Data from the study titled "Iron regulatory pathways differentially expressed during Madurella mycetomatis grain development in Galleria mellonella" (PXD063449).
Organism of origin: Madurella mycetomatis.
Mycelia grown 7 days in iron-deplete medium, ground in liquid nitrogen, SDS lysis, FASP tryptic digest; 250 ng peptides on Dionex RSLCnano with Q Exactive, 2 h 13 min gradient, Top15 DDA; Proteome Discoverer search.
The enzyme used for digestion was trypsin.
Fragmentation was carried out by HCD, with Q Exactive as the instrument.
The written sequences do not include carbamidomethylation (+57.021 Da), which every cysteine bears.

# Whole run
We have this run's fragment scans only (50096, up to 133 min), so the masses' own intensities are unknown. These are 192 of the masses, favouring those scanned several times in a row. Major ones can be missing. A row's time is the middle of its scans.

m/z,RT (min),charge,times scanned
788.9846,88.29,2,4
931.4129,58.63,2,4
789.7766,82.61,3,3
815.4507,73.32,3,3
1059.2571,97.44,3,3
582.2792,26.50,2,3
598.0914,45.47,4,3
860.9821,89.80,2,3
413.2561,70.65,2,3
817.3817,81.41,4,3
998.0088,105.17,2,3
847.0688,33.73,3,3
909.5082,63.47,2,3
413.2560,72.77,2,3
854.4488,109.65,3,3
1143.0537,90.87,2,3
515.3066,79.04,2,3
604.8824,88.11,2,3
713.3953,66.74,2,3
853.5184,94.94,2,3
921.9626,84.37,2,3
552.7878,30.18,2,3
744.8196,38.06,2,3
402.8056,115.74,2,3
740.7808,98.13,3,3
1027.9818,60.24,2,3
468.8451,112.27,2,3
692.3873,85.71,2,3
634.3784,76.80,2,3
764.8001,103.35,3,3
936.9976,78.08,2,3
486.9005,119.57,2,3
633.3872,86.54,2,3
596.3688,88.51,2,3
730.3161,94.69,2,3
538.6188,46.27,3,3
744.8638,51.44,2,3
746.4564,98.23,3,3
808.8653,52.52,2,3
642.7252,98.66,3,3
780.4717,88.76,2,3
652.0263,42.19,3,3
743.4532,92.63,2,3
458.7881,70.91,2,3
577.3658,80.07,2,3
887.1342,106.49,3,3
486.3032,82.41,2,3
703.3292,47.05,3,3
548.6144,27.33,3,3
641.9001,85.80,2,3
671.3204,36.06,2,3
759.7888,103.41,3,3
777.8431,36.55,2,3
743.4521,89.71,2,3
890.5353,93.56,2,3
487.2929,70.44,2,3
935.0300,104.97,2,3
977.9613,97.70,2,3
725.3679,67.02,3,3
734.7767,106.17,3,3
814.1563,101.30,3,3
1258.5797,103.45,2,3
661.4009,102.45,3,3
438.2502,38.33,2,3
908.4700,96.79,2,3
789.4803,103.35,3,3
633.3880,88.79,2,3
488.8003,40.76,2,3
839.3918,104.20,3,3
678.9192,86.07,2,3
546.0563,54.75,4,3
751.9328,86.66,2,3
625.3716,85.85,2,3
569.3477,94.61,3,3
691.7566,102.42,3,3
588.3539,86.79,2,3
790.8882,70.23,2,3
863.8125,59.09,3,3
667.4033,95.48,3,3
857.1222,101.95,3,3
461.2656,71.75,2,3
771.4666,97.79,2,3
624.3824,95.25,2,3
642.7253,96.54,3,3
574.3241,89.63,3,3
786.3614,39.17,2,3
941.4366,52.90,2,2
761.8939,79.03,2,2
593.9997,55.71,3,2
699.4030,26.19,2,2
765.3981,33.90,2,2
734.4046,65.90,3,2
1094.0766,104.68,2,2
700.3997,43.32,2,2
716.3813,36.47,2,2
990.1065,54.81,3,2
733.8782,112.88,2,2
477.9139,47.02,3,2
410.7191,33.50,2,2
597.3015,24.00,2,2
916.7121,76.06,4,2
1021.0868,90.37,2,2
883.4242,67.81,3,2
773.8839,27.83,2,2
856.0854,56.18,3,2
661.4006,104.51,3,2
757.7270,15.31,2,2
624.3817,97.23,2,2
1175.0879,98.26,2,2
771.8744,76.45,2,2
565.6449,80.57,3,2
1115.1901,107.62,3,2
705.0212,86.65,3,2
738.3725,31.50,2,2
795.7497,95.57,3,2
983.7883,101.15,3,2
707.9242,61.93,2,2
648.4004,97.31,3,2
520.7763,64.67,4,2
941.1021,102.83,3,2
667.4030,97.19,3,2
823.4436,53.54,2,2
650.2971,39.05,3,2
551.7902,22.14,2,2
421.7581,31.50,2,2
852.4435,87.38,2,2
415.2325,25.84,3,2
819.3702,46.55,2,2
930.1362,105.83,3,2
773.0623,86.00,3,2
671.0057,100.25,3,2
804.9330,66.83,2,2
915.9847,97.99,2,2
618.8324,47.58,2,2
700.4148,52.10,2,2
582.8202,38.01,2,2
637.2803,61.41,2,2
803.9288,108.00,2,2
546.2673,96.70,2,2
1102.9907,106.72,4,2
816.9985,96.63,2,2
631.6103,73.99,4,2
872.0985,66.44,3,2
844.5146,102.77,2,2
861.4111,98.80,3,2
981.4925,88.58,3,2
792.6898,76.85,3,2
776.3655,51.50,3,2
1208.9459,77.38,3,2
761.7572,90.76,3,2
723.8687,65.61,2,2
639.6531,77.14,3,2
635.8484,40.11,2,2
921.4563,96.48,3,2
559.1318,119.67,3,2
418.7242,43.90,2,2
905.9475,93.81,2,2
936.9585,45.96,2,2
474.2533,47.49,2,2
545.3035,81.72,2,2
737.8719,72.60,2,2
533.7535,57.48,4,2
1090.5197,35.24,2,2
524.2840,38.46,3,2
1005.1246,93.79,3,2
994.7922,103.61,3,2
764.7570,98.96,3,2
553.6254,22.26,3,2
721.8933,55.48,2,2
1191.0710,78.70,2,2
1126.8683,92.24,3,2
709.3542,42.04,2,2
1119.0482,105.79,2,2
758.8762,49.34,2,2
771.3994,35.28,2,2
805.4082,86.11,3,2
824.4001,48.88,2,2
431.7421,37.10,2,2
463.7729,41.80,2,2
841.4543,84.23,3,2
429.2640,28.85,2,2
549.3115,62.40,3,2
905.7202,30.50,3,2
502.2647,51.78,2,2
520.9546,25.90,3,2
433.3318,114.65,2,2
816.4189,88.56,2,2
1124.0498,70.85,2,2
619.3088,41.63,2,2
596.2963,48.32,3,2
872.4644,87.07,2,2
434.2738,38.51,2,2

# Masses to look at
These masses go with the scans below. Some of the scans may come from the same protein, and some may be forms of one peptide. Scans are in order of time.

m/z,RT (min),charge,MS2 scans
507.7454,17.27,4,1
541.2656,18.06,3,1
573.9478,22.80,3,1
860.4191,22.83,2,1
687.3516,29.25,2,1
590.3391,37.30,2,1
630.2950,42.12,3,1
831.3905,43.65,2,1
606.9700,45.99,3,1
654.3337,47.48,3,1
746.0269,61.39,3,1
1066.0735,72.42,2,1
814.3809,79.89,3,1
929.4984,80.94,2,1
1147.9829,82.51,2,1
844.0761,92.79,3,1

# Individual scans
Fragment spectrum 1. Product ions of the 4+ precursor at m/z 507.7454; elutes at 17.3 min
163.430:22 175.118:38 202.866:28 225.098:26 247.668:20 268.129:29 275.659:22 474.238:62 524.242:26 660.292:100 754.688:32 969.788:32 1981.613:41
Proposed sequence: HSIADKSDPSTTKGESPDR [90%]
From: Glycolipid 2-alpha-mannosyltransferase 1 (MMYC01_203941, A0A175WAZ3)
Annotation:
- y1, 175.118
- b2, 225.098
- y4, 474.238
- b5, 524.242
- y6, 660.292

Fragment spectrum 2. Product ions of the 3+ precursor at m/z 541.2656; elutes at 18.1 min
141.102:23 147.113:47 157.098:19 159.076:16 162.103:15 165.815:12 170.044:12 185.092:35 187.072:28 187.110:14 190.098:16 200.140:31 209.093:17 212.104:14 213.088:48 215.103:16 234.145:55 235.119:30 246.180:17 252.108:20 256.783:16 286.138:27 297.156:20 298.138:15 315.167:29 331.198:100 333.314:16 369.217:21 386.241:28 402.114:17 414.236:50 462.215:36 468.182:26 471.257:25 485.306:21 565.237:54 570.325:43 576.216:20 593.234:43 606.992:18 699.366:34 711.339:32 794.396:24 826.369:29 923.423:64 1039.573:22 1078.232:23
Proposed sequence: KADVVGEPDENHPSK [98%]
From: Nucleoporin nup61 (MMYC01_209352, A0A175VR84)
Annotation:
- y1, 147.113
- y3-H2O(2+), 157.098
- internal-AD-CO, 159.076
- internal-PS, 185.092
- internal-AD, 187.072
- internal-DV-CO, 187.110
- b2, 200.140
- internal-PD, 213.088
- internal-DV, 215.103
- y2, 234.145
- internal-HP, 235.119
- internal-NH, 252.108
- internal-ADV, 286.138
- b3-H2O, 297.156
- b3-NH3, 298.138
- b3, 315.167
- y3, 331.198
- a4, 386.241
- b4, 414.236
- y8(2+), 462.215
- b6, 570.325
- internal-PDENH, 593.234
- b7, 699.366
- y6, 711.339
- y7, 826.369
- y8, 923.423

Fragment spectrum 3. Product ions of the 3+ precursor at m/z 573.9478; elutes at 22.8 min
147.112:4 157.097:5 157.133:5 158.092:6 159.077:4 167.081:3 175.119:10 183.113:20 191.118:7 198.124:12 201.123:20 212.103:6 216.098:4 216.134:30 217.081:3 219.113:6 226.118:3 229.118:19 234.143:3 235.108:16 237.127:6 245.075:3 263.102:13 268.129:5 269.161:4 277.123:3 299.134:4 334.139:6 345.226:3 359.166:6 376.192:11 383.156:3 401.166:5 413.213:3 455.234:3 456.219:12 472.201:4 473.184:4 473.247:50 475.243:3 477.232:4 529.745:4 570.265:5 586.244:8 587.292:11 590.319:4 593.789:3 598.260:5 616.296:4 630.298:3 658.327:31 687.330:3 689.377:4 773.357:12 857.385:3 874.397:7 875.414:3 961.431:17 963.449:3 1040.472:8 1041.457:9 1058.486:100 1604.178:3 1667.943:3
Proposed sequence: LDFASKPSTDANPNSR [99%]
From: Nuclear localization sequence-binding protein (MMYC01_202858, A0A175WAX0)
Annotation:
- y1-NH3, 158.092
- internal-AS, 159.077
- y1, 175.119
- internal-FA-CO, 191.118
- internal-SK-H2O, 198.124
- a2, 201.123
- internal-NP, 212.103
- internal-SK, 216.134
- internal-TD, 217.081
- internal-FA, 219.113
- b2, 229.118
- internal-DF-CO, 235.108
- y4(2+), 237.127
- internal-DF, 263.102
- internal-PNS, 299.134
- internal-DFA, 334.139
- y3-NH3, 359.166
- internal-PSTD, 401.166
- y4-H2O, 455.234
- y4-NH3, 456.219
- internal-PSTDA, 472.201
- y4, 473.247
- y10(2+), 529.745
- y5-NH3, 570.265
- internal-PSTDAN, 586.244
- y5, 587.292
- y11(2+), 593.789
- y6, 658.327
- y7, 773.357
- y8, 874.397
- y9, 961.431
- y10-H2O, 1040.472
- y10-NH3, 1041.457
- y10, 1058.486

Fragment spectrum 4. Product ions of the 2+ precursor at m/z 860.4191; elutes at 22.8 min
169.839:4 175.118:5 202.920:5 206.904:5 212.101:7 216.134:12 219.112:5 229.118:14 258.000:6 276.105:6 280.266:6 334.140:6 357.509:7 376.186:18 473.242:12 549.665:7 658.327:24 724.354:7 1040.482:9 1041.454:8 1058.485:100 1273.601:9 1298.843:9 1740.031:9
Same neutral mass as scan 3, in a different charge state and at about the same time. Shared peaks include scan 3's b2, y1, y4, y6 and y10.
Proposed sequence: LDFASKPSTDANPNSR [90%]
From: Nuclear localization sequence-binding protein (MMYC01_202858, A0A175WAX0)
Annotation:
- y1, 175.118
- internal-NP, 212.101
- internal-SK, 216.134
- internal-FA, 219.112
- b2, 229.118
- internal-DFA, 334.140
- b3, 376.186
- y4, 473.242
- y6, 658.327
- y10-H2O, 1040.482
- y10-NH3, 1041.454
- y10, 1058.485
- y12, 1273.601

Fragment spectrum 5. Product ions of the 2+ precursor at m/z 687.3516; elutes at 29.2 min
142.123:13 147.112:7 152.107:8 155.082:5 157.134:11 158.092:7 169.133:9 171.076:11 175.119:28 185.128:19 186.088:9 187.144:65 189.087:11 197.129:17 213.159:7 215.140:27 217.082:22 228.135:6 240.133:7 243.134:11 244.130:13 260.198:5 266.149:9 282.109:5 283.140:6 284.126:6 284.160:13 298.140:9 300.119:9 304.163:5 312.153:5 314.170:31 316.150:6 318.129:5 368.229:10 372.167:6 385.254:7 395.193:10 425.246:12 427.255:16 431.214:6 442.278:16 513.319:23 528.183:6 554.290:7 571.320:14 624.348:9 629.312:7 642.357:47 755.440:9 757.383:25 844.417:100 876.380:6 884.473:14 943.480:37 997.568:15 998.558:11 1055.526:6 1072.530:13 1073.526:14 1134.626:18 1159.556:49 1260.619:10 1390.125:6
Proposed sequence: LTSEVSDEAGPLR [99%]
From: Small ribosomal subunit protein mS35 mitochondrial conserved domain-containing protein (MMYC01_201477, A0A175VV05)
Annotation:
- internal-GP, 155.082
- y1-NH3, 158.092
- internal-TS-H2O, 171.076
- y1, 175.119
- a2, 187.144
- internal-TS, 189.087
- b2-H2O, 197.129
- b2, 215.140
- internal-SE, 217.082
- b3-H2O, 284.160
- internal-SEV-H2O, 298.140
- internal-TSE-H2O, 300.119
- internal-SEV, 316.150
- internal-TSE, 318.129
- y3-NH3, 368.229
- y3, 385.254
- y4-NH3, 425.246
- b4, 431.214
- y4, 442.278
- y5, 513.319
- y6-H2O, 624.348
- y6, 642.357
- y7, 757.383
- y8, 844.417
- y9, 943.480
- y10, 1072.530
- y10 iso1, 1073.526
- y11, 1159.556
- y12, 1260.619

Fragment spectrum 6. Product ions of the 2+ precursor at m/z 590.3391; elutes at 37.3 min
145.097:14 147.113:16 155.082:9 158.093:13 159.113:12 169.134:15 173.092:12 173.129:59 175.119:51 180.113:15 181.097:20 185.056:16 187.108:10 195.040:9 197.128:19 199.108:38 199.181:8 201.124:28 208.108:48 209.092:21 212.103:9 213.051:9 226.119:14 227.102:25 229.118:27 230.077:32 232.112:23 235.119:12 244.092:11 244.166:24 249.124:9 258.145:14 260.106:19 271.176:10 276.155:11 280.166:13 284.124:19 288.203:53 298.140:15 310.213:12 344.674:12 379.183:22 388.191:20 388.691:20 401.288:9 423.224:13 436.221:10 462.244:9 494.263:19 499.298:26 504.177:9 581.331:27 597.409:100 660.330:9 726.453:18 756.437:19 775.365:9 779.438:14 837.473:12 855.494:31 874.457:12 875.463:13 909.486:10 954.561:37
Proposed sequence: QPVEEPVLIR [99%]
From: Small ribosomal subunit protein mS35 mitochondrial conserved domain-containing protein (MMYC01_201477, A0A175VV05)
Annotation:
- y1-NH3, 158.093
- y1, 175.119
- b2-H2O, 208.108
- b2-NH3, 209.092
- b2, 226.119
- y2-NH3, 271.176
- y2, 288.203
- internal-PVL, 310.213
- y3, 401.288
- b4-H2O, 436.221
- precursor-H2O(2+), 581.331
- y5, 597.409
- y6, 726.453
- y7, 855.494
- y8, 954.561

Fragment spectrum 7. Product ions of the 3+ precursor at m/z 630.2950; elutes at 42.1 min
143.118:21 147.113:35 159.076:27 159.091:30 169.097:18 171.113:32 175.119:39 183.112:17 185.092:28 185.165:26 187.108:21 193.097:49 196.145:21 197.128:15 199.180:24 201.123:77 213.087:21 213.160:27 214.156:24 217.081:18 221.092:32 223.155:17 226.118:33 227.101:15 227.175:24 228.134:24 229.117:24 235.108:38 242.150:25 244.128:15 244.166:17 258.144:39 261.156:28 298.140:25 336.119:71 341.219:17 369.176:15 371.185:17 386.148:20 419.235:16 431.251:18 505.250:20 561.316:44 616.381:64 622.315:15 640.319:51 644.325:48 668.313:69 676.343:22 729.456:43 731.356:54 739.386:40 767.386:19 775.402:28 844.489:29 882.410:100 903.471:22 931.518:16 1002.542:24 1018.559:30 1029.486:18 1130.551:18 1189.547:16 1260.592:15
Proposed sequence: SRGFGYVDFESPEAAEK [99%]
From: Nuclear localization sequence-binding protein (MMYC01_202858, A0A175WAX0)
Annotation:
- y1, 147.113
- y2-H2O, 258.144
- internal-PEA, 298.140
- internal-PEAA, 369.176
- b5, 505.250
- a6, 640.319
- y6, 644.325
- b6, 668.313
- y7, 731.356
- a7, 739.386
- b7, 767.386
- b8, 882.410
- b9, 1029.486
Probably mixed in: SAVVQVDAAPFR, 2+, precursor 630.34. Ions: b2 159.076, y1 175.119, y5 561.316, y6 676.343, y8 903.471, y9 1002.542

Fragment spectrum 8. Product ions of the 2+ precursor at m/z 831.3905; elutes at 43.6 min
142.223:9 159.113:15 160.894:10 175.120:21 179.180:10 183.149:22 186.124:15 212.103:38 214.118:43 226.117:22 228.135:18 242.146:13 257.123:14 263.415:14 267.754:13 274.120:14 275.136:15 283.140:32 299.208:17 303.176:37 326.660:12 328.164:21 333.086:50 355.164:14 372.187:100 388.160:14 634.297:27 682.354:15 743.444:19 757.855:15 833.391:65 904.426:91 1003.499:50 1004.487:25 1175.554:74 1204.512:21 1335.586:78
Proposed sequence: GGVICGDVAAQMAEGAR [99%]
From: CinA-like protein (MMYC01_206326, A0A175W0V9)
Annotation:
- y1, 175.120
- a3, 186.124
- b3, 214.118
- internal-IC, 274.120
- y3, 303.176
- internal-CGD, 333.086
- y6, 634.297
- y8, 833.391
- y9, 904.426
- y10, 1003.499
- y12, 1175.554
- y13, 1335.586

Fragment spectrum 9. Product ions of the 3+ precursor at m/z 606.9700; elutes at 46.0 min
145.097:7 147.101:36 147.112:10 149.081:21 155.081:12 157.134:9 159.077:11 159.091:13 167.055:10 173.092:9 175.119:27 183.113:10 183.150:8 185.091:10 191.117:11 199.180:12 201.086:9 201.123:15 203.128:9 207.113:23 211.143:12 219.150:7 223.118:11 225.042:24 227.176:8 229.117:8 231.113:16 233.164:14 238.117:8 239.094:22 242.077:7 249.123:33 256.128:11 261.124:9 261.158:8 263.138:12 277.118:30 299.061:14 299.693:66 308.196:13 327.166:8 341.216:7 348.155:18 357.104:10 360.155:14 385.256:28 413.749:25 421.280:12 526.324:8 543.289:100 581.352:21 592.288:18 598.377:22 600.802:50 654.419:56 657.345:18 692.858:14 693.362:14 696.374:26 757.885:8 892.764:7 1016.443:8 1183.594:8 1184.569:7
Proposed sequence: SAFEALN(deam)GSDLDGRPLR [99%]
From: Nuclear localization sequence-binding protein (MMYC01_202858, A0A175WAX0)
Annotation:
- b2, 159.077
- y1, 175.119
- y5(2+), 299.693
- internal-AFE, 348.155
- y3, 385.256
- y7(2+), 413.749
- y10(2+), 543.289
- y5-NH3, 581.352
- y11-NH3(2+), 592.288
- y5, 598.377
- y11(2+), 600.802
- y12(2+), 657.345
- y13(2+), 692.858
- y13(2+) iso1, 693.362
- y6-NH3, 696.374

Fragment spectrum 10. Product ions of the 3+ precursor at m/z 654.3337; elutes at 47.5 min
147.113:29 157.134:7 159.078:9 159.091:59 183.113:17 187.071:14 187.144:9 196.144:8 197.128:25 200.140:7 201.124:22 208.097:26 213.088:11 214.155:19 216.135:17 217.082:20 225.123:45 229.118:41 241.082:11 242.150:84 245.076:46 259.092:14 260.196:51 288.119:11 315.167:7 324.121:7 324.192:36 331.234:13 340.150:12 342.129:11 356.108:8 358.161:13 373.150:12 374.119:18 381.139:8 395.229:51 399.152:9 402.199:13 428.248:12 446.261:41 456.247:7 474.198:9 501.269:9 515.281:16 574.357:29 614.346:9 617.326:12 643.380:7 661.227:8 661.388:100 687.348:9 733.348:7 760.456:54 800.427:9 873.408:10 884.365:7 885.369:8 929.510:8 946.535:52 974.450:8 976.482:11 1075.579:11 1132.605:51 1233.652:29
Proposed sequence: unidentified

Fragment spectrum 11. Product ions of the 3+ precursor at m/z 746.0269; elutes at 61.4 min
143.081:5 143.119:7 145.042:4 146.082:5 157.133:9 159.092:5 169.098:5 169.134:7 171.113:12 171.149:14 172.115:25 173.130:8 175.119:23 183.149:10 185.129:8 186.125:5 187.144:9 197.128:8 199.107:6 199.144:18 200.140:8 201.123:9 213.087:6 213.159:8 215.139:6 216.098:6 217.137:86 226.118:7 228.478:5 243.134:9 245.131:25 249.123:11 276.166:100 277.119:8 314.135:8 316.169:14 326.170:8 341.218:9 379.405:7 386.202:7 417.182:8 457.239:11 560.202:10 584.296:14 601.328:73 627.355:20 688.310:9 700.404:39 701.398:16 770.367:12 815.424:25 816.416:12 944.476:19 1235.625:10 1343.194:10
Proposed sequence: MIAAAKDPTDMFEDVPLDTR [90%]
From: Small ribosomal subunit protein mS35 mitochondrial conserved domain-containing protein (MMYC01_201477, A0A175VV05)
Annotation:
- internal-AA, 143.081
- internal-IA-CO, 157.133
- internal-VP-CO, 169.134
- internal-PT-CO, 171.113
- y1, 175.119
- internal-IA, 185.129
- internal-VP, 197.128
- internal-PT, 199.107
- internal-AK, 200.140
- internal-DP, 213.087
- a2, 217.137
- b2, 245.131
- internal-FE-CO, 249.123
- y2, 276.166
- internal-FE, 277.119
- internal-DPT, 314.135
- b3, 316.169
- internal-PLD, 326.170
- internal-AAKD, 386.202
- y5, 601.328
- y6, 700.404
- y7, 815.424
- y8, 944.476

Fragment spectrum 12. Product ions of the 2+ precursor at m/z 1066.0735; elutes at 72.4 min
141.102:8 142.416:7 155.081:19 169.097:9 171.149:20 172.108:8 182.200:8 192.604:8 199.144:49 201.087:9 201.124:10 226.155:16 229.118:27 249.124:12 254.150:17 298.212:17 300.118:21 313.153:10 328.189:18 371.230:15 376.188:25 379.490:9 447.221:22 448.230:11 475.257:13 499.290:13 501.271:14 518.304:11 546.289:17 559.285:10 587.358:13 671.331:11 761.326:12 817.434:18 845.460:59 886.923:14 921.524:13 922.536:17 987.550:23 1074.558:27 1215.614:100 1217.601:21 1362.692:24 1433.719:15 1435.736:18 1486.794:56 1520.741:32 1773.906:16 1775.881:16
Proposed sequence: VVVEFAPSDLSGLTEAQQLK [90%]
From: Small ribosomal subunit protein mS35 mitochondrial conserved domain-containing protein (MMYC01_201477, A0A175VV05)
Annotation:
- a2, 171.149
- b2, 199.144
- b3, 298.212
- internal-PSD, 300.118
- internal-VVE, 328.189
- y3-NH3, 371.230
- internal-VEF, 376.188
- internal-VEFA, 447.221
- internal-VVEF, 475.257
- y4-NH3, 499.290
- y5, 587.358
- y7, 817.434
- y9, 987.550
- y10, 1074.558
- y14, 1486.794

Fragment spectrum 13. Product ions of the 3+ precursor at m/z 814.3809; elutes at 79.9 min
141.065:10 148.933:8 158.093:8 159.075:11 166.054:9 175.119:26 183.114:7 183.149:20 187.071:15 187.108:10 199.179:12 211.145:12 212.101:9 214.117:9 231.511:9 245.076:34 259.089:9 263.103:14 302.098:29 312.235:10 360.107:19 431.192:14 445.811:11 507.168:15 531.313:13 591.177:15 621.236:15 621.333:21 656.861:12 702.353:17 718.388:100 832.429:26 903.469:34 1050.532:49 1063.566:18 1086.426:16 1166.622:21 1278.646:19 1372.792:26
Proposed sequence: ADDEDFDEVKQVFANPGEFLR [90%]
From: Small ribosomal subunit protein mS35 mitochondrial conserved domain-containing protein (MMYC01_201477, A0A175VV05)
Annotation:
- y1-NH3, 158.093
- a2, 159.075
- y1, 175.119
- b2, 187.071
- internal-NP, 212.101
- internal-DE, 245.076
- internal-DF, 263.103
- b3, 302.098
- internal-PGEF, 431.192
- internal-DEDF, 507.168
- y5, 621.333
- y6, 718.388
- y7, 832.429
- y8, 903.469
- y9, 1050.532

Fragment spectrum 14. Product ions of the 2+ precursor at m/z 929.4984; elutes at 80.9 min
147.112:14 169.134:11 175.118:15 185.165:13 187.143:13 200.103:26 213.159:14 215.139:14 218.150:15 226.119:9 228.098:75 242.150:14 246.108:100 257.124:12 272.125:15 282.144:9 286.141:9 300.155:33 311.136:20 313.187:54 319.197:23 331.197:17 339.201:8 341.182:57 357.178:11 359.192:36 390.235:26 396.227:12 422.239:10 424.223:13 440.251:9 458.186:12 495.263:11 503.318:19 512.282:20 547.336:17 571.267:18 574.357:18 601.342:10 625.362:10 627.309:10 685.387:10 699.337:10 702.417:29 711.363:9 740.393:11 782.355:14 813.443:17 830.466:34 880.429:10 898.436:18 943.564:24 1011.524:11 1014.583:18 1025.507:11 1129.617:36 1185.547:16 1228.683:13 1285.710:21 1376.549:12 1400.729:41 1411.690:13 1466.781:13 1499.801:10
Proposed sequence: SGTLVDGVDAIQQALATAK [99%]
From: Small ribosomal subunit protein mS35 mitochondrial conserved domain-containing protein (MMYC01_201477, A0A175VV05)
Annotation:
- y1, 147.112
- internal-LV-CO, 185.165
- internal-TL-CO, 187.143
- internal-QA, 200.103
- internal-LV, 213.159
- internal-TL, 215.139
- y2, 218.150
- b3-H2O, 228.098
- internal-IQ, 242.150
- b3, 246.108
- internal-QQ, 257.124
- internal-VDG, 272.125
- internal-VDA, 286.141
- internal-DAI, 300.155
- internal-AIQ, 313.187
- y3, 319.197
- a4, 331.197
- b4-H2O, 341.182
- b4, 359.192
- y4, 390.235
- b5-H2O, 440.251
- y5, 503.318
- y6, 574.357
- y7-NH3, 685.387
- y7, 702.417
- b8-H2O, 711.363
- y8-NH3, 813.443
- y8, 830.466
- y9, 943.564
- y10, 1014.583
- y11, 1129.617
- y12, 1228.683
- y13, 1285.710
- y14, 1400.729
- y15, 1499.801

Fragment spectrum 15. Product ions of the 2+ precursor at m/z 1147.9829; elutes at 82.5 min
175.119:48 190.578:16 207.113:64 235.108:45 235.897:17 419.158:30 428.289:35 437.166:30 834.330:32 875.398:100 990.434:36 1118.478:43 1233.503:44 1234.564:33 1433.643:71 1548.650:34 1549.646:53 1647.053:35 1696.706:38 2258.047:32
Proposed sequence: AYSDYFDSLDQDGGFFYER [99%]
From: Glycolipid 2-alpha-mannosyltransferase 1 (MMYC01_203941, A0A175WAZ3)
Annotation:
- y1, 175.119
- a2, 207.113
- b2, 235.108
- b4-H2O, 419.158
- b4, 437.166
- y7, 875.398
- y8, 990.434
- y9, 1118.478
- y10, 1233.503
- y12, 1433.643
- y13, 1548.650
- y13 iso1, 1549.646

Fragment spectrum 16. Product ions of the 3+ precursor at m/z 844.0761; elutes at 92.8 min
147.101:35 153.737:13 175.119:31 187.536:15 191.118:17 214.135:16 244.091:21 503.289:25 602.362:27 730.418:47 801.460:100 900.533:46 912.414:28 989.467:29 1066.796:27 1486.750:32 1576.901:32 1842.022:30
Proposed sequence: AFTANEDSVSAFFNEVAQVQSLR [90%]
From: Nuclear localization sequence-binding protein (MMYC01_202858, A0A175WAX0)
Annotation:
- y1, 175.119
- a2, 191.118
- internal-NE, 244.091
- y4, 503.289
- y5, 602.362
- y6, 730.418
- y7, 801.460
- y8, 900.533

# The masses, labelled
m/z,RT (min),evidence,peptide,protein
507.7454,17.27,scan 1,HSIADKSDPSTTKGESPDR,Glycolipid 2-alpha-mannosyltransferase 1 (A0A175WAZ3)
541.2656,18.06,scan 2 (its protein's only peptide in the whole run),KADVVGEPDENHPSK,Nucleoporin nup61 (A0A175VR84) (rests on one peptide)
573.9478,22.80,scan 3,LDFASKPSTDANPNSR,Nuclear localization sequence-binding protein (A0A175WAX0)
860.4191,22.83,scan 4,LDFASKPSTDANPNSR,Nuclear localization sequence-binding protein (A0A175WAX0)
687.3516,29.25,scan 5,LTSEVSDEAGPLR,Small ribosomal subunit protein mS35 mitochondrial conserved domain-containing protein (A0A175VV05)
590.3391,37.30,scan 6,QPVEEPVLIR,Small ribosomal subunit protein mS35 mitochondrial conserved domain-containing protein (A0A175VV05)
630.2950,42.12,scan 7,SRGFGYVDFESPEAAEK,Nuclear localization sequence-binding protein (A0A175WAX0)
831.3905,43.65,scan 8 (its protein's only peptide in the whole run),GGVICGDVAAQMAEGAR,CinA-like protein (A0A175W0V9) (rests on one peptide)
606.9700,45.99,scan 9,SAFEALN(deam)GSDLDGRPLR,Nuclear localization sequence-binding protein (A0A175WAX0)
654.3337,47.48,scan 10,not assigned,-
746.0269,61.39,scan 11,MIAAAKDPTDMFEDVPLDTR,Small ribosomal subunit protein mS35 mitochondrial conserved domain-containing protein (A0A175VV05)
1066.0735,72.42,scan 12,VVVEFAPSDLSGLTEAQQLK,Small ribosomal subunit protein mS35 mitochondrial conserved domain-containing protein (A0A175VV05)
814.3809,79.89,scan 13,ADDEDFDEVKQVFANPGEFLR,Small ribosomal subunit protein mS35 mitochondrial conserved domain-containing protein (A0A175VV05)
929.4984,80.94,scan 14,SGTLVDGVDAIQQALATAK,Small ribosomal subunit protein mS35 mitochondrial conserved domain-containing protein (A0A175VV05)
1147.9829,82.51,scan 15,AYSDYFDSLDQDGGFFYER,Glycolipid 2-alpha-mannosyltransferase 1 (A0A175WAZ3)
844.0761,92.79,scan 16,AFTANEDSVSAFFNEVAQVQSLR,Nuclear localization sequence-binding protein (A0A175WAX0)

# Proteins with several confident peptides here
- Scans 1 and 15: 2 peptides of Glycolipid 2-alpha-mannosyltransferase 1 (MMYC01_203941, A0A175WAZ3). These scans cover residues 48-66 and 320-338 of its 422 residues.
- Scans 3, 4, 7, 9 and 16: 4 peptides of Nuclear localization sequence-binding protein (MMYC01_202858, A0A175WAX0). These scans cover residues 159-175, 192-207, 232-254 and 280-296 of its 367 residues.
- Scans 5, 6, 11, 12, 13 and 14: 6 peptides of Small ribosomal subunit protein mS35 mitochondrial conserved domain-containing protein (MMYC01_201477, A0A175VV05). These scans cover residues 46-66, 103-115, 212-231, 271-290 and 331-359 of its 371 residues.